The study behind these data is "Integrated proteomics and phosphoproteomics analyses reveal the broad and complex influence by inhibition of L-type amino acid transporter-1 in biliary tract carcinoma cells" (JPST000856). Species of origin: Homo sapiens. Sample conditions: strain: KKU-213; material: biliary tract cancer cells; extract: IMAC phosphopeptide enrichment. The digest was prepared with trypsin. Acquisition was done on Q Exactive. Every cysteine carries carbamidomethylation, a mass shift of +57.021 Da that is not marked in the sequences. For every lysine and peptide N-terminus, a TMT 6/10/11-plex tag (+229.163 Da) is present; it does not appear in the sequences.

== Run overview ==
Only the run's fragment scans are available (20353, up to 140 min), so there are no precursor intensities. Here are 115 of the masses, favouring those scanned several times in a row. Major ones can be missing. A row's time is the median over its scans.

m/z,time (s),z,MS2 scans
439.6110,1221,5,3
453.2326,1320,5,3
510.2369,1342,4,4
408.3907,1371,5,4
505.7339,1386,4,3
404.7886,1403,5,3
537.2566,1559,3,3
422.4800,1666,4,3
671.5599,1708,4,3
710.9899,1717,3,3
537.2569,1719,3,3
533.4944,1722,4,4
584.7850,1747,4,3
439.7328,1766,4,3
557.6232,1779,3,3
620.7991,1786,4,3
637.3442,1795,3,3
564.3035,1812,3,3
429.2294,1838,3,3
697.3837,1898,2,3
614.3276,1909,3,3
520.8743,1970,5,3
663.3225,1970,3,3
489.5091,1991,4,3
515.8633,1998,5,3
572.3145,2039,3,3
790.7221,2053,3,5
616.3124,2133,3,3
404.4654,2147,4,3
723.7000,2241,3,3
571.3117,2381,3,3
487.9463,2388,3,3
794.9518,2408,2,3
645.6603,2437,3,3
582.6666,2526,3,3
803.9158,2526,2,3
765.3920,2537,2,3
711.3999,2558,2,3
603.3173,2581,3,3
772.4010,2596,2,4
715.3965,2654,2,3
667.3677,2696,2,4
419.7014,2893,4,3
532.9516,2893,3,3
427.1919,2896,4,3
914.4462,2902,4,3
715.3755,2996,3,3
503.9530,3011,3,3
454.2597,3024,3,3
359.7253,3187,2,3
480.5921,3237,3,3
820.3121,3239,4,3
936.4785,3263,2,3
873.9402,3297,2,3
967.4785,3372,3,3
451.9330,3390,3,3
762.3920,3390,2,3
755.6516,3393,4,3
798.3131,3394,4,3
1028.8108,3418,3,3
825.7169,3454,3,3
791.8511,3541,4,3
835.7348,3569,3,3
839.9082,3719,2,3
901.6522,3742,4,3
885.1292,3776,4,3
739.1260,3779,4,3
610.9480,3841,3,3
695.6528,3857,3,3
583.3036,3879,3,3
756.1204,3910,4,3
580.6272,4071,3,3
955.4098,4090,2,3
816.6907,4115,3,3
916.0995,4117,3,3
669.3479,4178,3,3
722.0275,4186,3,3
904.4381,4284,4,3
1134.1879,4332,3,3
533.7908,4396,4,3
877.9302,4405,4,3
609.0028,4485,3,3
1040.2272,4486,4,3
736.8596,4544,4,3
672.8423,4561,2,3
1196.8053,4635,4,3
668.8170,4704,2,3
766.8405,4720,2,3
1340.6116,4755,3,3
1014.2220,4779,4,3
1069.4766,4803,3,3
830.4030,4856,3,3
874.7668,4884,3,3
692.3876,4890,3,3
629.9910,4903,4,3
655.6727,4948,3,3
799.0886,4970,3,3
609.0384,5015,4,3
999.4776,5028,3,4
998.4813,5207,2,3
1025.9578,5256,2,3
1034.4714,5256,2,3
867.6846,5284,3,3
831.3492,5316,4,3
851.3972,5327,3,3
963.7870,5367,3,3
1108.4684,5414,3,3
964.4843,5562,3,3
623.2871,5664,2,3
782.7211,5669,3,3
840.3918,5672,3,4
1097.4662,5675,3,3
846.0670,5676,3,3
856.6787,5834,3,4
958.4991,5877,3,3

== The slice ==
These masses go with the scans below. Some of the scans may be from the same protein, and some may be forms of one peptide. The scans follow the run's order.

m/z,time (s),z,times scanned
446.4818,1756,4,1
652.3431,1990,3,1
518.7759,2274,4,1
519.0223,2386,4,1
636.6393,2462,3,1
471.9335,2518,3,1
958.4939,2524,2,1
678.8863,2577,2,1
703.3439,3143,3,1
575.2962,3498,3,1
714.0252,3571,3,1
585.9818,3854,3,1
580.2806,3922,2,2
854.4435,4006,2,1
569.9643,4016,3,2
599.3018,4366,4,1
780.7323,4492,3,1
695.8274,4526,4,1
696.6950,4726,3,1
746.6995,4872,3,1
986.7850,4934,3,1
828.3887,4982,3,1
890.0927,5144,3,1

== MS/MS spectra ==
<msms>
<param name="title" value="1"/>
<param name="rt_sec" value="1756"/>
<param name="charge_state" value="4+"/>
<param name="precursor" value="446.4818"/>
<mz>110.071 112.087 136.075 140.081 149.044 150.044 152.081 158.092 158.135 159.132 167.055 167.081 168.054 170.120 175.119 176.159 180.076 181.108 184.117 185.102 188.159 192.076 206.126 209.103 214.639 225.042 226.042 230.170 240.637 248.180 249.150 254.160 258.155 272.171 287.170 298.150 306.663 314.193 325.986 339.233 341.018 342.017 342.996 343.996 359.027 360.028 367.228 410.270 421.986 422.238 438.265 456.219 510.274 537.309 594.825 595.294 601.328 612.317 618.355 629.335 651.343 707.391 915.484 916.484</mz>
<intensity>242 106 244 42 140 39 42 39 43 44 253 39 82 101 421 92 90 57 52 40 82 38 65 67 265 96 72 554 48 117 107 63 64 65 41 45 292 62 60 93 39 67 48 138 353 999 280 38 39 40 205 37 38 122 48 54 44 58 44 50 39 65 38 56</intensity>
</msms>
Top candidate: HAYKDDS[Phospho]PRR
Reliability: very high
Source protein: A-kinase anchor protein 17A (AKAP17A, Q02040)
Explained peaks: 175.119 = y1; 214.639 = y3++; 367.228 = b1; 184.117 = b1++; 438.265 = b2; 601.328 = b3; 537.309 = b5++; 594.825 = b6++; 158.092 = y1-NH3; 314.193 = y2-NH3; 206.126 = y3-NH3++; 249.150 = y4-H3PO4++; 612.317 = y5-H3PO4; 306.663 = y5-H3PO4++; 629.335 = b7-H3PO4++; 339.233 = a1; 410.270 = a2; 421.986 = parent-H3PO4++++; 707.391 = internal AYKD; 110.071 = immonium H; 112.087 = immonium R-NH3; 136.075 = immonium Y; 230.170 = whole tag; 422.238 = parent-H3PO4++++ isotope

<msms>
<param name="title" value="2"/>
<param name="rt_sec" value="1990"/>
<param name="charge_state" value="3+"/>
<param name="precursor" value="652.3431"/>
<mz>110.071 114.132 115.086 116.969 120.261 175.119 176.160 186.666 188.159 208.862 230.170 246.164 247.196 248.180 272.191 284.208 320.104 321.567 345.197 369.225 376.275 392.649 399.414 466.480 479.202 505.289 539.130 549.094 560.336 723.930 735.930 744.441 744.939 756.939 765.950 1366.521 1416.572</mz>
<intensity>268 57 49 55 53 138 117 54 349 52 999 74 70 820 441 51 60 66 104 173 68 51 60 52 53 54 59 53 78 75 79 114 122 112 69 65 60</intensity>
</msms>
Top candidate: unidentified

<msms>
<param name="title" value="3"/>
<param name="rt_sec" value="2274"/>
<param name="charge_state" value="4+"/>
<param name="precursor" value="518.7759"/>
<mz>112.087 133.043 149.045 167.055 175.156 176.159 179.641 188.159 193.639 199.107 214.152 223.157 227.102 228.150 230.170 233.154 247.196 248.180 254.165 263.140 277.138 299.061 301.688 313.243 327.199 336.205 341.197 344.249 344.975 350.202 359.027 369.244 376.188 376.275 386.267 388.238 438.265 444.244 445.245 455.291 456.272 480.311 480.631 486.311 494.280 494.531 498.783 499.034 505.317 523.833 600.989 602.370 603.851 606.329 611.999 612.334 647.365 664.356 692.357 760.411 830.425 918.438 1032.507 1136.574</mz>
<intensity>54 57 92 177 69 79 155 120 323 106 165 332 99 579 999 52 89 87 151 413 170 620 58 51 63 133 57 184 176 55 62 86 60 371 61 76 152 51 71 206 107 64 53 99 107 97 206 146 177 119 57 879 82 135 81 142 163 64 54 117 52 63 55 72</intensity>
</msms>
Top candidate: RS[Phospho]PESCSKPEK
Reliability: very high
Source protein: Protein ENL (MLLT1, Q03111)
Explained peaks: 376.275 = y1; 505.317 = y2; 602.370 = y3; 301.688 = y3++; 523.833 = y5++; 603.851 = y6++; 647.365 = y7++; 760.411 = y9++; 386.267 = b1; 193.639 = b1++; 277.138 = b2++; 455.291 = b2-H3PO4; 228.150 = b2-H3PO4++; 341.197 = b4-H3PO4++; 494.280 = parent-H3PO4++++; 692.357 = internal SCSK; 112.087 = immonium R-NH3; 133.043 = immonium C(cam); 230.170 = whole tag; 494.531 = parent-H3PO4++++ isotope

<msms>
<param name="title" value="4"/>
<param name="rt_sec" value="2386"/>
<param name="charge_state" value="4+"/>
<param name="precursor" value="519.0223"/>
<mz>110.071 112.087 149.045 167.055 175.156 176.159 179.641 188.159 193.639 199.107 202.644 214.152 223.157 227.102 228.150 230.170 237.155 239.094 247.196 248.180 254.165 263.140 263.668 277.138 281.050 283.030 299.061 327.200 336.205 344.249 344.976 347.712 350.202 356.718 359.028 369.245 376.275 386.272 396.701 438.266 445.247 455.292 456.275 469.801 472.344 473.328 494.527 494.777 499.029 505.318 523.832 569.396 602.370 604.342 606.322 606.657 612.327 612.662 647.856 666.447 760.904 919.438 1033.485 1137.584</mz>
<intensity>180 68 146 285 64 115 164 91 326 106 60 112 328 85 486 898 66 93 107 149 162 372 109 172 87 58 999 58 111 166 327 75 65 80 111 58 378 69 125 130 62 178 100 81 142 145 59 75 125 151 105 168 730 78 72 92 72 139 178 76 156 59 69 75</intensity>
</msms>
Top candidate: RS[Phospho]PESCSKPEK isolated at M+1
Reliability: moderate
Other candidates: RSPES[Phospho]CSKPEK isolated at M+1, very low
Source protein: Protein ENL (MLLT1, Q03111)
Explained peaks (best match): 376.275 = y1; 505.318 = y2; 602.370 = y3; 523.832 = y5++; 386.272 = b1; 193.639 = b1++; 277.138 = b2++; 455.292 = b2-H3PO4; 228.150 = b2-H3PO4++; 112.087 = immonium R-NH3; 230.170 = whole tag

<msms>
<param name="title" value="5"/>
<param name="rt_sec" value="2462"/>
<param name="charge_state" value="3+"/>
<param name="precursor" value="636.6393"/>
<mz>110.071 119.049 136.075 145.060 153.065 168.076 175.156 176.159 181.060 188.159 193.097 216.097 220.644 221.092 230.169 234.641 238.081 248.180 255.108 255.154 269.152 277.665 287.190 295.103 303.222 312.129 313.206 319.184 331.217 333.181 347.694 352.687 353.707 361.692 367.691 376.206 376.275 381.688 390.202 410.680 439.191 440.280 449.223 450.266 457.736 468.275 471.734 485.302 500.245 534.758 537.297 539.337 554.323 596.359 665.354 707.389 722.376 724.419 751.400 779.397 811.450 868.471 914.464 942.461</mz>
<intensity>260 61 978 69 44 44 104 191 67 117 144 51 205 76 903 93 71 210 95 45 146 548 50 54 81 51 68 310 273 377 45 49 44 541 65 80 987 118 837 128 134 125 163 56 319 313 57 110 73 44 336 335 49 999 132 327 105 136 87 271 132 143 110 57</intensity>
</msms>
Top candidate: THS[Phospho]QGGYGSQGYK
Reliability: very high
Source protein: Phenylalanine--tRNA ligase alpha subunit (FARSA, Q9Y285)
Explained peaks: 376.275 = y1; 539.337 = y2; 596.359 = y3; 724.419 = y4; 811.450 = y5; 868.471 = y6; 331.217 = b1; 468.275 = b2; 234.641 = b2++; 410.680 = b5++; 439.191 = b6++; 707.389 = y4-NH3; 450.266 = b2-H2O; 537.297 = b3-H3PO4; 269.152 = b3-H3PO4++; 665.354 = b4-H3PO4; 333.181 = b4-H3PO4++; 722.376 = b5-H3PO4; 361.692 = b5-H3PO4++; 779.397 = b6-H3PO4; 390.202 = b6-H3PO4++; 942.461 = b7-H3PO4; 471.734 = b7-H3PO4++; 500.245 = b8-H3PO4++; 303.222 = a1; 440.280 = a2; 145.060 = internal GS; 193.097 = internal GY-CO; 216.097 = internal SQ; 221.092 = internal GY; 110.071 = immonium H; 136.075 = immonium Y; 230.169 = whole tag

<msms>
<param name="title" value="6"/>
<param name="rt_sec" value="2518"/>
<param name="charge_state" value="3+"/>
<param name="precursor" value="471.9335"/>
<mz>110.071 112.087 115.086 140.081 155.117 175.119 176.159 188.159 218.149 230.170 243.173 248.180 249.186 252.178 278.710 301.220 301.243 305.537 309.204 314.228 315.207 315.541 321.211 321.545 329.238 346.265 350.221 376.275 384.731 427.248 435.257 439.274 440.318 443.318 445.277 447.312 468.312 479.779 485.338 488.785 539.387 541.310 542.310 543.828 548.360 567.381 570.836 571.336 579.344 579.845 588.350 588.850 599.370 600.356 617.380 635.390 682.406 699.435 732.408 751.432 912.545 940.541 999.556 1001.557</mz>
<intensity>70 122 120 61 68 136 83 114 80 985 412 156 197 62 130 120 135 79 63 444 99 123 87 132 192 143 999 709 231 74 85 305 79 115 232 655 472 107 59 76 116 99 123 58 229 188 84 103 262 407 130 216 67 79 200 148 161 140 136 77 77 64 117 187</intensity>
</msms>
Top candidate: VRVDS[Phospho]TAK
Reliability: very high
Source protein: T-complex protein 1 subunit beta (CCT2, P78371)
Explained peaks: 376.275 = y1; 447.312 = y2; 548.360 = y3; 329.238 = b1; 485.338 = b2; 243.173 = b2++; 699.435 = b4; 350.221 = b4++; 617.380 = y4-H3PO4; 732.408 = y5-H3PO4; 468.312 = b2-NH3; 567.381 = b3-NH3; 682.406 = b4-NH3; 384.731 = b5-H3PO4++; 435.257 = b6-H3PO4++; 940.541 = b7-H3PO4; 301.243 = a1; 439.274 = parent-H3PO4+++; 112.087 = immonium R-NH3; 230.170 = whole tag

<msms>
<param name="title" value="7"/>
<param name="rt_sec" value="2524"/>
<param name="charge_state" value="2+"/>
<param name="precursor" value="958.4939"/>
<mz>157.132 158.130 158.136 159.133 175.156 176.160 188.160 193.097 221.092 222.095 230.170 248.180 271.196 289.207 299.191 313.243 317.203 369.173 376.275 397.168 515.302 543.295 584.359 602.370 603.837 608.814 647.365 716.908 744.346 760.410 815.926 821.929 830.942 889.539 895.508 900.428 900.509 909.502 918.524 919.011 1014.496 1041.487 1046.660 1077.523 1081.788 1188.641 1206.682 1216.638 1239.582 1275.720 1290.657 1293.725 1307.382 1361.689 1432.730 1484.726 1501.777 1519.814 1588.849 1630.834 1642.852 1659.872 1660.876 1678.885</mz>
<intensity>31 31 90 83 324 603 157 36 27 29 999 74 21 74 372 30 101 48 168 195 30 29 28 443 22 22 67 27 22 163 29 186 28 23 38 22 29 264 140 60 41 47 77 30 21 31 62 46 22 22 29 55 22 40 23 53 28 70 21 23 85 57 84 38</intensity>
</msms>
Against scan 3, this peptide measures about 156.10 Da lighter. Recurring here: scan 3's y1, y3, y7++ and y9++.
Top candidate: S[Phospho]PESCSKPEK
Reliability: very high
Source protein: Protein ENL (MLLT1, Q03111)
Explained peaks: 376.275 = y1; 602.370 = y3; 1046.660 = y5; 1206.682 = y6; 1293.725 = y7; 647.365 = y7++; 1519.814 = y9; 760.410 = y9++; 397.168 = b1; 584.359 = y3-H2O; 1275.720 = y7-H2O; 1216.638 = b7-H3PO4; 369.173 = a1; 909.502 = parent-H3PO4++; 230.170 = whole tag

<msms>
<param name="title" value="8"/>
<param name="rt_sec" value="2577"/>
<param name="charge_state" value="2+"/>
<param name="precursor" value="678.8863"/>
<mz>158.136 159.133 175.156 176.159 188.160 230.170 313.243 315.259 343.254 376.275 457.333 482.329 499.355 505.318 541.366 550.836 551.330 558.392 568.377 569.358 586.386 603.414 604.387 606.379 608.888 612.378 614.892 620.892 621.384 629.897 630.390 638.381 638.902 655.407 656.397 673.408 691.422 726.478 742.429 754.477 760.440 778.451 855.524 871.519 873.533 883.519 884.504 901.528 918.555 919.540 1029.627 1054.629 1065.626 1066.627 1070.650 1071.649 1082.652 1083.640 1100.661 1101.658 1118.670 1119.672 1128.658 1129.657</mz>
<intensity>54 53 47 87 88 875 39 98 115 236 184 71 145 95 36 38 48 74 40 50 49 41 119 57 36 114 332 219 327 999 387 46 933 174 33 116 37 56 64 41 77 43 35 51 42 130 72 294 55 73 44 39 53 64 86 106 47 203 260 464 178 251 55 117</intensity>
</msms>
Top candidate: IRSS[Phospho]VEK
Reliability: high
Source protein: Peptidyl-prolyl cis-trans isomerase G (PPIG, Q13427)
Explained peaks: 376.275 = y1; 505.318 = y2; 604.387 = y3; 343.254 = b1; 499.355 = b2; 586.386 = b3; 673.408 = y4-H3PO4; 760.440 = y5-H3PO4; 482.329 = b2-NH3; 568.377 = b3-H2O; 569.358 = b3-NH3; 655.407 = b4-H3PO4; 754.477 = b5-H3PO4; 883.519 = b6-H3PO4; 315.259 = a1; 558.392 = a3; 629.897 = parent-H3PO4++; 230.170 = whole tag

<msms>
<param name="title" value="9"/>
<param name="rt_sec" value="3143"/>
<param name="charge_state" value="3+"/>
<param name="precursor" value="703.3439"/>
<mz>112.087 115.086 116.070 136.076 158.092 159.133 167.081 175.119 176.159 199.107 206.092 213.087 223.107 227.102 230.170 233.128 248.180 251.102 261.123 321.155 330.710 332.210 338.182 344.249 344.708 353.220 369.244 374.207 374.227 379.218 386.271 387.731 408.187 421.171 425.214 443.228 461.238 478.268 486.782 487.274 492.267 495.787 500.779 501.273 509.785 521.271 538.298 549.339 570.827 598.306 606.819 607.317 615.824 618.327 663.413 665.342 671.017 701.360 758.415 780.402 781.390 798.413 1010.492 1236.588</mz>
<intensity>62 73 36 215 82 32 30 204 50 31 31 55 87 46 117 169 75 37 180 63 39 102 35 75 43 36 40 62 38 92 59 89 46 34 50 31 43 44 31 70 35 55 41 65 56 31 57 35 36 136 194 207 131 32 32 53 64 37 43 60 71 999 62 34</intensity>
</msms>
Top candidate: RYRS[Phospho]PEPDPYLSYR
Reliability: very high
Source protein: Dual specificity protein kinase CLK3 (CLK3, P49761)
Explained peaks: 175.119 = y1; 338.182 = y2; 425.214 = y3; 538.298 = y4; 701.360 = y5; 798.413 = y6; 1010.492 = y8; 1236.588 = y10; 386.271 = b1; 549.339 = b2; 353.220 = b3++; 158.092 = y1-NH3; 321.155 = y2-NH3; 408.187 = y3-NH3; 521.271 = y4-NH3; 780.402 = y6-H2O; 781.390 = y6-NH3; 344.708 = b3-NH3++; 387.731 = b4-H3PO4++; 500.779 = b6-H3PO4++; 606.819 = b8-H3PO4++; 199.107 = internal PE-CO; 213.087 = internal PD; 223.107 = internal SY-CO; 227.102 = internal PE; 233.128 = internal PY-CO; 251.102 = internal SY; 261.123 = internal PY; 374.207 = internal PYL; 461.238 = internal PYLS; 112.087 = immonium R-NH3; 136.076 = immonium Y; 230.170 = whole tag; 607.317 = b8-H3PO4++ isotope

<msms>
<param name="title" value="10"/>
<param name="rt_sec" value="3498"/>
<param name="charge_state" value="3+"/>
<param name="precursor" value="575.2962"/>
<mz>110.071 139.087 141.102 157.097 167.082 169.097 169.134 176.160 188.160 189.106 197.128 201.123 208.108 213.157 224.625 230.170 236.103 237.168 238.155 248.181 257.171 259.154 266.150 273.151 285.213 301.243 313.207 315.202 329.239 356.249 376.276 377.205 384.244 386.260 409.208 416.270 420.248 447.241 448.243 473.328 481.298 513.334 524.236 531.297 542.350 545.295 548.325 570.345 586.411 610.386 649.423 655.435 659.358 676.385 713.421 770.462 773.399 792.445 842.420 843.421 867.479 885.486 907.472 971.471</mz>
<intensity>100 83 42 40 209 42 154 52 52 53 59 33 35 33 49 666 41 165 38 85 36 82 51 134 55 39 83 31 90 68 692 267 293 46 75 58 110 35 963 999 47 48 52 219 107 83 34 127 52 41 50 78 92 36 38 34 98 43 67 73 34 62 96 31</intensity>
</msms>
Top candidate: M[Oxidation]APPVDDLS[Phospho]PK
Reliability: very high
Source protein: PHD finger protein 3 (PHF3, Q92576)
Explained peaks: 376.276 = y1; 473.328 = y2; 237.168 = y2++; 377.205 = b1; 448.243 = b2; 545.295 = b3; 971.471 = b7; 542.350 = y3-H3PO4; 655.435 = y4-H3PO4; 770.462 = y5-H3PO4; 885.486 = y6-H3PO4; 384.244 = b2-CH4SO; 481.298 = b3-CH4SO; 792.445 = b6-CH4SO; 907.472 = b7-CH4SO; 420.248 = a2; 141.102 = internal AP-CO; 169.097 = internal AP; 169.134 = internal PV-CO; 197.128 = internal PV; 266.150 = internal APP; 409.208 = internal PPVD; 524.236 = internal PPVDD; 230.170 = whole tag

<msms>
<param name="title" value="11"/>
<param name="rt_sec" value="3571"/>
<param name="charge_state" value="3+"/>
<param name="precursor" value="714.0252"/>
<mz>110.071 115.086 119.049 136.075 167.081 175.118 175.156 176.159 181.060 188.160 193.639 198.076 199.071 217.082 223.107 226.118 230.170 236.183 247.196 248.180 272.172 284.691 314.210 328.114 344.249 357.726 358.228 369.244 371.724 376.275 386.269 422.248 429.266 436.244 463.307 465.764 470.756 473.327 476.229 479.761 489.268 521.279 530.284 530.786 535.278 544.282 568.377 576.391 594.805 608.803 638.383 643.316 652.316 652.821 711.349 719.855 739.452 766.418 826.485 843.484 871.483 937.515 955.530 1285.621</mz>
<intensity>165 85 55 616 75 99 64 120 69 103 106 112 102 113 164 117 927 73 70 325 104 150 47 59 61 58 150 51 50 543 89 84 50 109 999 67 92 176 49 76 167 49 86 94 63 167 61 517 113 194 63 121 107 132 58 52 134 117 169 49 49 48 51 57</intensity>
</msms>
Top candidate: RLS[Phospho]SSESEESYLSK
Reliability: high
Source protein: Remodeling and spacing factor 1 (RSF1, Q96T23)
Explained peaks: 376.275 = y1; 463.307 = y2; 576.391 = y3; 739.452 = y4; 826.485 = y5; 955.530 = y6; 386.269 = b1; 193.639 = b1++; 937.515 = y6-H2O; 568.377 = b3-H3PO4; 284.691 = b3-H3PO4++; 371.724 = b5-H3PO4++; 871.483 = b6-H3PO4; 436.244 = b6-H3PO4++; 476.229 = b6-H2O++; 479.761 = b7-H3PO4++; 544.282 = b8-H3PO4++; 608.803 = b9-H3PO4++; 652.316 = b10-H3PO4++; 199.071 = internal SE-H2O; 217.082 = internal SE; 136.075 = immonium Y; 230.170 = whole tag; 652.821 = b10-H3PO4++ isotope

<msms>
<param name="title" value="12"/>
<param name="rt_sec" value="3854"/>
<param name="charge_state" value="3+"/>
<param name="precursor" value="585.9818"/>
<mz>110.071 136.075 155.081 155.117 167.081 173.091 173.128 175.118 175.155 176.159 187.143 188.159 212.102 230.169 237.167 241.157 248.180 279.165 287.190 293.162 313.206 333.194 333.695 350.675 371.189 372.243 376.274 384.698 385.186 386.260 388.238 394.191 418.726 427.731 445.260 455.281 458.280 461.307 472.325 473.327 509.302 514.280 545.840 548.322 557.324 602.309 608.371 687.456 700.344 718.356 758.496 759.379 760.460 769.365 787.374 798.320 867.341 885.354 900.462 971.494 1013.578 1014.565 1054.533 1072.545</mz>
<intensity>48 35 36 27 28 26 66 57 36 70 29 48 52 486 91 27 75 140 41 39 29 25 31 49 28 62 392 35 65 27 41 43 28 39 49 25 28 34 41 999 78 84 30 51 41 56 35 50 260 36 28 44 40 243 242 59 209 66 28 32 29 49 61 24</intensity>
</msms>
Top candidate: GTGS[Phospho]ADSIATLPK
Reliability: very high
Source protein: DNA excision repair protein ERCC-6-like (ERCC6L, Q2NKX8)
Explained peaks: 376.274 = y1; 473.327 = y2; 237.167 = y2++; 687.456 = y4; 758.496 = y5; 287.190 = b1; 388.238 = b2; 445.260 = b3; 798.320 = b6; 885.354 = b7; 514.280 = b4-H3PO4; 700.344 = b6-H3PO4; 787.374 = b7-H3PO4; 867.341 = b7-H2O; 900.462 = b8-H3PO4; 971.494 = b9-H3PO4; 1072.545 = b10-H3PO4; 155.081 = internal AT-H2O; 173.091 = internal AT; 230.169 = whole tag

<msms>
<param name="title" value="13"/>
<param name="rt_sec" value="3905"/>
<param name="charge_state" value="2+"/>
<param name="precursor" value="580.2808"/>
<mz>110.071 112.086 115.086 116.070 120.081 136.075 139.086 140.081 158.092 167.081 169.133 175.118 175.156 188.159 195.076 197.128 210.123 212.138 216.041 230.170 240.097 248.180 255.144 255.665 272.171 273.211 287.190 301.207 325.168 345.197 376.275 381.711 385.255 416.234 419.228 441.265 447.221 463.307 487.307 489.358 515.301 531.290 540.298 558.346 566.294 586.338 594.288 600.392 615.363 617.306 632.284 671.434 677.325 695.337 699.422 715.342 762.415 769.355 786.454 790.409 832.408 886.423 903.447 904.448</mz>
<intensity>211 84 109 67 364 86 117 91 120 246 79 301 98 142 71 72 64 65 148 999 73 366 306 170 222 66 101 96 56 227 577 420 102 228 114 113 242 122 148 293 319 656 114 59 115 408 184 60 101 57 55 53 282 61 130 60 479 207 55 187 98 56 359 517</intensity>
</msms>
Top candidate: GCFT[Phospho]LPR
Reliability: very high
Source protein: Segment polarity protein dishevelled homolog DVL-3 (DVL3, Q92997)
Explained peaks: 175.118 = y1; 272.171 = y2; 385.255 = y3; 287.190 = b1; 447.221 = b2; 594.288 = b3; 158.092 = y1-NH3; 255.144 = y2-NH3; 615.363 = y5-H3PO4; 677.325 = b4-H3PO4; 790.409 = b5-H3PO4; 419.228 = a2; 566.294 = a3; 531.290 = parent-H3PO4++; 112.086 = immonium R-NH3; 120.081 = immonium F; 230.170 = whole tag

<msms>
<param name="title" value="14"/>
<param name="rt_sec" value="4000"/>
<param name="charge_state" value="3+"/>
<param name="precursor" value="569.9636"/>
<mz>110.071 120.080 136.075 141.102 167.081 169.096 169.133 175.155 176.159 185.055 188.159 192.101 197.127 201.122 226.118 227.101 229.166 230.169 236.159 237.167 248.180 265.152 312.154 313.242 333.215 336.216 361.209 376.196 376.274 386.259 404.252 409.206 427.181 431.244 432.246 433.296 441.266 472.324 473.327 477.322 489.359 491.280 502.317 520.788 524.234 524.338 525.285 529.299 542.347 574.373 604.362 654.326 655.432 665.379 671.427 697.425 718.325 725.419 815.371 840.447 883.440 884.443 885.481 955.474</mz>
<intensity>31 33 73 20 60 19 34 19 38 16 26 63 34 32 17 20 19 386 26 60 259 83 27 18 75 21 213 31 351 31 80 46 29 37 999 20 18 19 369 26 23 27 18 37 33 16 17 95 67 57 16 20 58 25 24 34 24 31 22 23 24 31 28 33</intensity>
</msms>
Against scan 10, the neutral mass is about 16.00 Da lighter. Shared peaks include that scan's y1, y2 and y2++. Moved by the same mass: scan 10's b1 to 361.209, b2 to 432.246, b3 to 529.299, b7 to 955.474.
Top candidate: MAPPVDDLS[Phospho]PK
Reliability: very high
Source protein: PHD finger protein 3 (PHF3, Q92576)
Explained peaks: 376.274 = y1; 473.327 = y2; 237.167 = y2++; 361.209 = b1; 432.246 = b2; 529.299 = b3; 725.419 = b5; 840.447 = b6; 955.474 = b7; 542.347 = y3-H3PO4; 312.154 = y3-NH3++; 655.432 = y4-H3PO4; 885.481 = y6-H3PO4; 333.215 = a1; 404.252 = a2; 697.425 = a5; 141.102 = internal AP-CO; 169.096 = internal AP; 169.133 = internal PV-CO; 197.127 = internal PV; 409.206 = internal PPVD; 427.181 = internal PVDD; 524.234 = internal PPVDD; 230.169 = whole tag

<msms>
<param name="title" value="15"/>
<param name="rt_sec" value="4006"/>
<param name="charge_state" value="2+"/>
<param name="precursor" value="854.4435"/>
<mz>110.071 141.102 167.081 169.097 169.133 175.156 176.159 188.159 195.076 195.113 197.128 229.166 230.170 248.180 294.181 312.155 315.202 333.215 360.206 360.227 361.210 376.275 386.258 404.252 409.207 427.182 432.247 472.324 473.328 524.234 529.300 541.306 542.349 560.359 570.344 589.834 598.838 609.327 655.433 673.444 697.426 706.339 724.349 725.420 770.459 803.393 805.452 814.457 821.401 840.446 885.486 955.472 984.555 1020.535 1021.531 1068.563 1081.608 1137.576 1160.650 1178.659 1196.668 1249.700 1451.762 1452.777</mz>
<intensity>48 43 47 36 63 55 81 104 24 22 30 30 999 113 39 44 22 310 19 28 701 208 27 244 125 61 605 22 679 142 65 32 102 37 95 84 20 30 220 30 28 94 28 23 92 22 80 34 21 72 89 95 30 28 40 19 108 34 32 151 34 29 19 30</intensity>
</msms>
Same neutral mass as scan 14, in a different charge state and at about the same time. Recurring here: that scan's b1, b2, b3, b5, b6, b7, y1 and y2.
Top candidate: MAPPVDDLS[Phospho]PK
Reliability: very high
Source protein: PHD finger protein 3 (PHF3, Q92576)
Explained peaks: 376.275 = y1; 473.328 = y2; 361.210 = b1; 432.247 = b2; 529.300 = b3; 725.420 = b5; 840.446 = b6; 955.472 = b7; 1068.563 = b8; 542.349 = y3-H3PO4; 655.433 = y4-H3PO4; 770.459 = y5-H3PO4; 885.486 = y6-H3PO4; 984.555 = y7-H3PO4; 1081.608 = y8-H3PO4; 541.306 = y8-H3PO4++; 1178.659 = y9-H3PO4; 589.834 = y9-H3PO4++; 1249.700 = y10-H3PO4; 1137.576 = b9-H3PO4; 333.215 = a1; 404.252 = a2; 697.426 = a5; 805.452 = parent-H3PO4++; 141.102 = internal AP-CO; 169.097 = internal AP; 169.133 = internal PV-CO; 195.113 = internal PP; 197.128 = internal PV; 294.181 = internal PPV; 312.155 = internal PVD; 409.207 = internal PPVD; 427.182 = internal PVDD; 524.234 = internal PPVDD; 230.170 = whole tag

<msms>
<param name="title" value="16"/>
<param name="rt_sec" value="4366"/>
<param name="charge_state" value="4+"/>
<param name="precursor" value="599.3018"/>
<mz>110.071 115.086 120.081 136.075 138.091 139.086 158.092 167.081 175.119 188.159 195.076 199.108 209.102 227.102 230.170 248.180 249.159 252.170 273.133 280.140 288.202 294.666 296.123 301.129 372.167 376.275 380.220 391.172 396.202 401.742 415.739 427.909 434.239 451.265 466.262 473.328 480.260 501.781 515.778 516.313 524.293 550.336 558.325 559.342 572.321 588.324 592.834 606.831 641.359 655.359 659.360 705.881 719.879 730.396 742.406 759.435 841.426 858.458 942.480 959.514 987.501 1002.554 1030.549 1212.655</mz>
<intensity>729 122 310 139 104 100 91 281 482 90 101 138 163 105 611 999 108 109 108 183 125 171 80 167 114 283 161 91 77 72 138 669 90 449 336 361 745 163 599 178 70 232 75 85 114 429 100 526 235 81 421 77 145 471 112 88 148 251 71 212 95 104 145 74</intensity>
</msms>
Top candidate: RFPEAEALS[Phospho]PEQAAHYLR
Reliability: very high
Source protein: DNA excision repair protein ERCC-6-like (ERCC6L, Q2NKX8)
Explained peaks: 175.119 = y1; 288.202 = y2; 451.265 = y3; 588.324 = y4; 294.666 = y4++; 659.360 = y5; 730.396 = y6; 858.458 = y7; 987.501 = y8; 759.435 = b4; 380.220 = b4++; 415.739 = b5++; 959.514 = b6; 480.260 = b6++; 1030.549 = b7; 515.778 = b7++; 572.321 = b8++; 158.092 = y1-NH3; 434.239 = y3-NH3; 841.426 = y7-NH3; 516.313 = b2-NH3; 742.406 = b4-NH3; 942.480 = b6-NH3; 1212.655 = b9-H3PO4; 606.831 = b9-H3PO4++; 655.359 = b10-H3PO4++; 719.879 = b11-H3PO4++; 1002.554 = a7; 199.108 = internal PE-CO; 209.102 = internal AH; 227.102 = internal PE; 273.133 = internal HY-CO; 280.140 = internal AAH; 301.129 = internal HY; 372.167 = internal AHY; 110.071 = immonium H; 120.081 = immonium F; 136.075 = immonium Y; 230.170 = whole tag

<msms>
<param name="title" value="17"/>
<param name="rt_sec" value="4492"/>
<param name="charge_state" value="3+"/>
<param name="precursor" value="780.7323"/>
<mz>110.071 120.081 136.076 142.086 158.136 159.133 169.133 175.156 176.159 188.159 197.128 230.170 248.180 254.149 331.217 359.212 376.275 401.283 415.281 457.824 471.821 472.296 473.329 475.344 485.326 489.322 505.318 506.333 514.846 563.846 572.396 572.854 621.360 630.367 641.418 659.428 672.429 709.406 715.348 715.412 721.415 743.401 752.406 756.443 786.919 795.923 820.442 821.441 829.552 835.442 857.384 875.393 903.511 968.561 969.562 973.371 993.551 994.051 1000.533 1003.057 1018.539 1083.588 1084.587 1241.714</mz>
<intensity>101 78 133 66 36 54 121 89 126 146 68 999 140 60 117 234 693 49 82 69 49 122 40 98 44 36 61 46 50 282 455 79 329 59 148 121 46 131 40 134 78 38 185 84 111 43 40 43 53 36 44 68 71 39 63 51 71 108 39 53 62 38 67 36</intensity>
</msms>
Top candidate: EIKLS[Phospho]DDFDS[Phospho]PVK
Reliability: very high
Source protein: Remodeling and spacing factor 1 (RSF1, Q96T23)
Explained peaks: 376.275 = y1; 475.344 = y2; 572.396 = y3; 359.212 = b1; 472.296 = b2; 829.552 = b3; 415.281 = b3++; 471.821 = b4++; 641.418 = y4-H3PO4; 756.443 = y5-H3PO4; 903.511 = y6-H3PO4; 1018.539 = y7-H3PO4; 506.333 = b5-H3PO4++; 563.846 = b6-H3PO4++; 1241.714 = b7-H3PO4; 621.360 = b7-H3PO4++; 752.406 = b9-H3PO4++; 331.217 = a1; 169.133 = internal PV-CO; 197.128 = internal PV; 120.081 = immonium F; 230.170 = whole tag

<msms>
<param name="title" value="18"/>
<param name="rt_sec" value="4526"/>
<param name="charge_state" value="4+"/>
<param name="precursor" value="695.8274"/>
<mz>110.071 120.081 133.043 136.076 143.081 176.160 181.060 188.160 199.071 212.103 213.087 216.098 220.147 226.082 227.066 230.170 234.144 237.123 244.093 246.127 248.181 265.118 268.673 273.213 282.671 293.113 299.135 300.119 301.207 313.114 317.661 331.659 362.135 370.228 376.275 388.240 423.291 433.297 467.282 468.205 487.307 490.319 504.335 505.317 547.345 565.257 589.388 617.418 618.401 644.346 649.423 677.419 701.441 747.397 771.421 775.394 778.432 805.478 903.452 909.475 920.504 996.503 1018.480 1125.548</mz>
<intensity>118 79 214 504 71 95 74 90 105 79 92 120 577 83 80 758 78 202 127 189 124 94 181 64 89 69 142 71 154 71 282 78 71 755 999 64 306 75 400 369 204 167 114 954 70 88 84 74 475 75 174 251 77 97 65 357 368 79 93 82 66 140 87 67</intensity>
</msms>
Top candidate: AS[Phospho]PPLQDSASQTYESMCLEK
Reliability: very high
Source protein: Transcription regulator protein BACH1 (BACH1, O14867)
Explained peaks: 376.275 = y1; 505.317 = y2; 618.401 = y3; 778.432 = y4; 909.475 = y5; 996.503 = y6; 1125.548 = y7; 301.207 = b1; 468.205 = b2; 565.257 = b3; 775.394 = b5; 903.452 = b6; 1018.480 = b7; 487.307 = y2-H2O; 370.228 = b2-H3PO4; 467.282 = b3-H3PO4; 677.419 = b5-H3PO4; 805.478 = b6-H3PO4; 920.504 = b7-H3PO4; 273.213 = a1; 747.397 = a5; 216.098 = internal SQ; 237.123 = internal TY-CO; 244.093 = internal QD; 265.118 = internal TY; 293.113 = internal YE; 133.043 = immonium C(cam); 136.076 = immonium Y; 230.170 = whole tag

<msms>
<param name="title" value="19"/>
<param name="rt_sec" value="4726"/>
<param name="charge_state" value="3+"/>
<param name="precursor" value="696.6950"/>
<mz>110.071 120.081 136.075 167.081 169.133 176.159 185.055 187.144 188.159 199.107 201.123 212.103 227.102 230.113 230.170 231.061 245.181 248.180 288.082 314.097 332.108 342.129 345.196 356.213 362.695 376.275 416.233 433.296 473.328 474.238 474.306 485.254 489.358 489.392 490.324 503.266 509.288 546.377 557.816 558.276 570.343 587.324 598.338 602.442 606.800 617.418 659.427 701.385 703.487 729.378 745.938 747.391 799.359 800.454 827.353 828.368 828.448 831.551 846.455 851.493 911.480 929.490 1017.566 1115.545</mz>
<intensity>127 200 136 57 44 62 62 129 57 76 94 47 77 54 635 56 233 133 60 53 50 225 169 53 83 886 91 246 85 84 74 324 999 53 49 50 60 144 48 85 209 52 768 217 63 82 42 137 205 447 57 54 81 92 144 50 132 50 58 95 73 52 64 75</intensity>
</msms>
Top candidate: DAS[Phospho]LMVTNDGATILK isolated at M+1
Reliability: very high
Source protein: T-complex protein 1 subunit beta (CCT2, P78371)
Explained peaks: 376.275 = y1; 489.358 = y2; 245.181 = y2++; 602.442 = y3; 703.487 = y4; 831.551 = y6; 345.196 = b1; 416.233 = b2; 827.353 = b5; 485.254 = b3-H3PO4; 598.338 = b4-H3PO4; 729.378 = b5-H3PO4; 828.448 = b6-H3PO4; 929.490 = b7-H3PO4; 799.359 = a5; 201.123 = internal VT; 212.103 = internal GAT-H2O; 230.113 = internal GAT; 230.170 = whole tag

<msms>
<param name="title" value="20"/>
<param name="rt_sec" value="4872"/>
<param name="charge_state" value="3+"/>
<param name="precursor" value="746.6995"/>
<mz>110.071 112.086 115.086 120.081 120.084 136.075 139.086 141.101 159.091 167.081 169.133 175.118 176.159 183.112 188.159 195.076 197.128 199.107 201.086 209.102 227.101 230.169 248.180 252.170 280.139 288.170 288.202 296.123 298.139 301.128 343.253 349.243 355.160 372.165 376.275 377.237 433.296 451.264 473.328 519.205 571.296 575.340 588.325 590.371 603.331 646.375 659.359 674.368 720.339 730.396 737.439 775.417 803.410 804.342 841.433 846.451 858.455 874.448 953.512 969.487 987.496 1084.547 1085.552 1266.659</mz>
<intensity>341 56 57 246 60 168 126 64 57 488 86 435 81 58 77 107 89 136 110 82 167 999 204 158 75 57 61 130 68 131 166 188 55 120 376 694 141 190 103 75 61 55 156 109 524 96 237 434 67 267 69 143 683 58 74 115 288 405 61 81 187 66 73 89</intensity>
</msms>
Compared with scan 16, this peptide measures about 156.10 Da lighter. The peaks in common include scan 16's y1, y2, y3, y4, y5, y6, y7 and y8. Moved by the same mass: scan 16's b4 to 603.331 (b3 here), b6 to 803.410 (b5 here), b7 to 874.448 (b6 here).
Top candidate: FPEAEALS[Phospho]PEQAAHYLR
Reliability: very high
Source protein: DNA excision repair protein ERCC-6-like (ERCC6L, Q2NKX8)
Explained peaks: 175.118 = y1; 288.202 = y2; 451.264 = y3; 588.325 = y4; 659.359 = y5; 730.396 = y6; 858.455 = y7; 987.496 = y8; 1084.547 = y9; 377.237 = b1; 603.331 = b3; 674.368 = b4; 803.410 = b5; 874.448 = b6; 571.296 = y4-NH3; 841.433 = y7-NH3; 969.487 = y8-H2O; 1266.659 = y11-H3PO4; 349.243 = a1; 575.340 = a3; 646.375 = a4; 775.417 = a5; 846.451 = a6; 199.107 = internal PE-CO; 201.086 = internal EA; 209.102 = internal AH; 227.101 = internal PE; 280.139 = internal AAH; 298.139 = internal PEA; 301.128 = internal HY; 355.160 = internal PEQ; 372.165 = internal AHY; 110.071 = immonium H; 112.086 = immonium R-NH3; 120.081 = immonium F; 136.075 = immonium Y; 230.169 = whole tag; 1085.552 = y9 isotope

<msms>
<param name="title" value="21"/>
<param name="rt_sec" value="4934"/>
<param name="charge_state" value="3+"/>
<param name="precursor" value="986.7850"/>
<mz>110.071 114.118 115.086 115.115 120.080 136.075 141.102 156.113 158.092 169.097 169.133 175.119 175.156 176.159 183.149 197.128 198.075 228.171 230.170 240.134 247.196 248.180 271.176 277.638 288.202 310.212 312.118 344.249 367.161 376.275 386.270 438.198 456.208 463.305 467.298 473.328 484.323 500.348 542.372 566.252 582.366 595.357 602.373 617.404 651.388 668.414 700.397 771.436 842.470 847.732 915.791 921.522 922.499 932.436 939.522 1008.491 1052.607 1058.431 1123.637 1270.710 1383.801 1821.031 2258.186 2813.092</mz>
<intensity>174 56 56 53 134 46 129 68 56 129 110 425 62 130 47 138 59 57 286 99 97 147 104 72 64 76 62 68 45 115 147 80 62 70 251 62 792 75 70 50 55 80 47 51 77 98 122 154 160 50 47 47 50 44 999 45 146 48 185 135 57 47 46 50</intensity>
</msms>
Top candidate: unknown

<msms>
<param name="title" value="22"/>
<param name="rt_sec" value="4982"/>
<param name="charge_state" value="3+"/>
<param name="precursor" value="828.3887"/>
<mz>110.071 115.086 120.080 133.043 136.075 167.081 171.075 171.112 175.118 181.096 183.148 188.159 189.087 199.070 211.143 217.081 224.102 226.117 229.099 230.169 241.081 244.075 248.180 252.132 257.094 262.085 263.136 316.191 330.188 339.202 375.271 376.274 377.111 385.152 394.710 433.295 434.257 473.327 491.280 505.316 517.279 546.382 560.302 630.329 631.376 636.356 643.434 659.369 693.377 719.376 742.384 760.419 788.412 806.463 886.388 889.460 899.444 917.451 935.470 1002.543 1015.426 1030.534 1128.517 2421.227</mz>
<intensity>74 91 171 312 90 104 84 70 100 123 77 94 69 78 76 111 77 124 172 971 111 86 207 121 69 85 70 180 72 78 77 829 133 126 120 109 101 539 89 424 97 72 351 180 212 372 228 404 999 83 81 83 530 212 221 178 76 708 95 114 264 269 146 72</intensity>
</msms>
Top candidate: GFGS[Phospho]VEELCTNSSLGMEK
Reliability: very high
Source protein: DNA excision repair protein ERCC-6-like (ERCC6L, Q2NKX8)
Explained peaks: 376.274 = y1; 505.316 = y2; 636.356 = y3; 693.377 = y4; 806.463 = y5; 434.257 = b2; 491.280 = b3; 886.388 = b6; 1015.426 = b7; 1128.517 = b8; 560.302 = b4-H3PO4; 659.369 = b5-H3PO4; 788.412 = b6-H3PO4; 917.451 = b7-H3PO4; 1030.534 = b8-H3PO4; 171.112 = internal LG; 244.075 = internal CT-H2O; 262.085 = internal CT; 120.080 = immonium F; 133.043 = immonium C(cam); 230.169 = whole tag

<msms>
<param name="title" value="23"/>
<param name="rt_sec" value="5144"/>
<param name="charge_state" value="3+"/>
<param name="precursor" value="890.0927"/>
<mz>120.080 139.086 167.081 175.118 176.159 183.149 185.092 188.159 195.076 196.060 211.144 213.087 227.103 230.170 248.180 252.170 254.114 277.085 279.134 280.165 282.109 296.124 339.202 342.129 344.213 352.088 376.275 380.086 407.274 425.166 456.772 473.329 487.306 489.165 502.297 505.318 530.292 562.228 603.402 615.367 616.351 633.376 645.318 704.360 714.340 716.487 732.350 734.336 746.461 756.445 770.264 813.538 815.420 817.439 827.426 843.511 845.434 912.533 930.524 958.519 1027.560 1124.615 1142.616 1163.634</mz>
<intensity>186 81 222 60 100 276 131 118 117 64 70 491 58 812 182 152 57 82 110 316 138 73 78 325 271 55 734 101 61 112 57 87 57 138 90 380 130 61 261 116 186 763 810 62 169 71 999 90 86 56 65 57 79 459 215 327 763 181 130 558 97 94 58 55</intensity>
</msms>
Top candidate: NWDSLIPDEM[Oxidation]PDS[Phospho]PIQEK
Reliability: very high
Source protein: Pericentrin (PCNT, O95613)
Explained peaks: 376.275 = y1; 505.318 = y2; 633.376 = y3; 746.461 = y4; 843.511 = y5; 344.213 = b1; 530.292 = b2; 645.318 = b3; 732.350 = b4; 845.434 = b5; 958.519 = b6; 487.306 = y2-H2O; 615.367 = y3-H2O; 616.351 = y3-NH3; 912.533 = y6-H3PO4; 456.772 = y6-H3PO4++; 1027.560 = y7-H3PO4; 1124.615 = y8-H3PO4; 714.340 = b4-H2O; 827.426 = b5-H2O; 502.297 = a2; 704.360 = a4; 817.439 = a5; 930.524 = a6; 183.149 = internal IP-CO; 185.092 = internal PD-CO; 211.144 = internal IP; 213.087 = internal PD; 277.085 = internal EM[Oxidation]; 339.202 = internal PIQ; 342.129 = internal PDE; 380.086 = internal PDS[Phospho]; 489.165 = internal PDEM[Oxidation]; 230.170 = whole tag

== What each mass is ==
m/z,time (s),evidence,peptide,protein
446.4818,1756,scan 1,HAYKDDS[Phospho]PRR,AKAP17A
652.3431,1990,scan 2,unlabelled,-
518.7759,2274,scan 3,RS[Phospho]PESCSKPEK,MLLT1
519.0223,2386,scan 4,RS[Phospho]PESCSKPEK isolated at M+1 (site uncertain),MLLT1
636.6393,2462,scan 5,THS[Phospho]QGGYGSQGYK,FARSA
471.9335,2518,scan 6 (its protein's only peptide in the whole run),VRVDS[Phospho]TAK,CCT2 (rests on one peptide)
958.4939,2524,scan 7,S[Phospho]PESCSKPEK,MLLT1
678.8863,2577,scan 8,IRSS[Phospho]VEK,PPIG
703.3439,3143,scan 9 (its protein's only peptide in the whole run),RYRS[Phospho]PEPDPYLSYR,CLK3 (rests on one peptide)
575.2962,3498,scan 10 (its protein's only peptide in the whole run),M[Oxidation]APPVDDLS[Phospho]PK,PHF3 (rests on one peptide)
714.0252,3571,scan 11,RLS[Phospho]SSESEESYLSK,RSF1
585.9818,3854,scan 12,GTGS[Phospho]ADSIATLPK,ERCC6L
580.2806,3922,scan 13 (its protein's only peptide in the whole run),GCFT[Phospho]LPR,DVL3 (rests on one peptide)
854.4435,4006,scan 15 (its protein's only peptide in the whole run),MAPPVDDLS[Phospho]PK,PHF3 (rests on one peptide)
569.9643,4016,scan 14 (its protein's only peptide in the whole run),MAPPVDDLS[Phospho]PK,PHF3 (rests on one peptide)
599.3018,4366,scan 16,RFPEAEALS[Phospho]PEQAAHYLR,ERCC6L
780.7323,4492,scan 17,EIKLS[Phospho]DDFDS[Phospho]PVK,RSF1
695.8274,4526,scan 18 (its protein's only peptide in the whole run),AS[Phospho]PPLQDSASQTYESMCLEK,BACH1 (rests on one peptide)
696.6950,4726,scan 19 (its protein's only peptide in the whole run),DAS[Phospho]LMVTNDGATILK isolated at M+1,CCT2 (rests on one peptide)
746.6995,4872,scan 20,FPEAEALS[Phospho]PEQAAHYLR,ERCC6L
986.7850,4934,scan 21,unlabelled,-
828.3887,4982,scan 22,GFGS[Phospho]VEELCTNSSLGMEK,ERCC6L
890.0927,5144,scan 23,NWDSLIPDEM[Oxidation]PDS[Phospho]PIQEK,PCNT

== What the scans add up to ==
- Scans 3, 4 and 7: 2 peptides of Protein ENL (MLLT1, Q03111). These scans cover residues 474-484 of its 559 residues.
- Scans 6 and 19: 2 peptides of T-complex protein 1 subunit beta (CCT2, P78371). These scans cover residues 58-72 and 256-263 of its 535 residues.
- Scans 11 and 17: 2 peptides of Remodeling and spacing factor 1 (RSF1, Q96T23). These scans cover residues 388-400 and 1243-1256 of its 1441 residues.
- Scans 12, 16, 20 and 22: 4 peptides of DNA excision repair protein ERCC-6-like (ERCC6L, Q2NKX8). These scans cover residues 6-23 and 804-834 of its 1250 residues.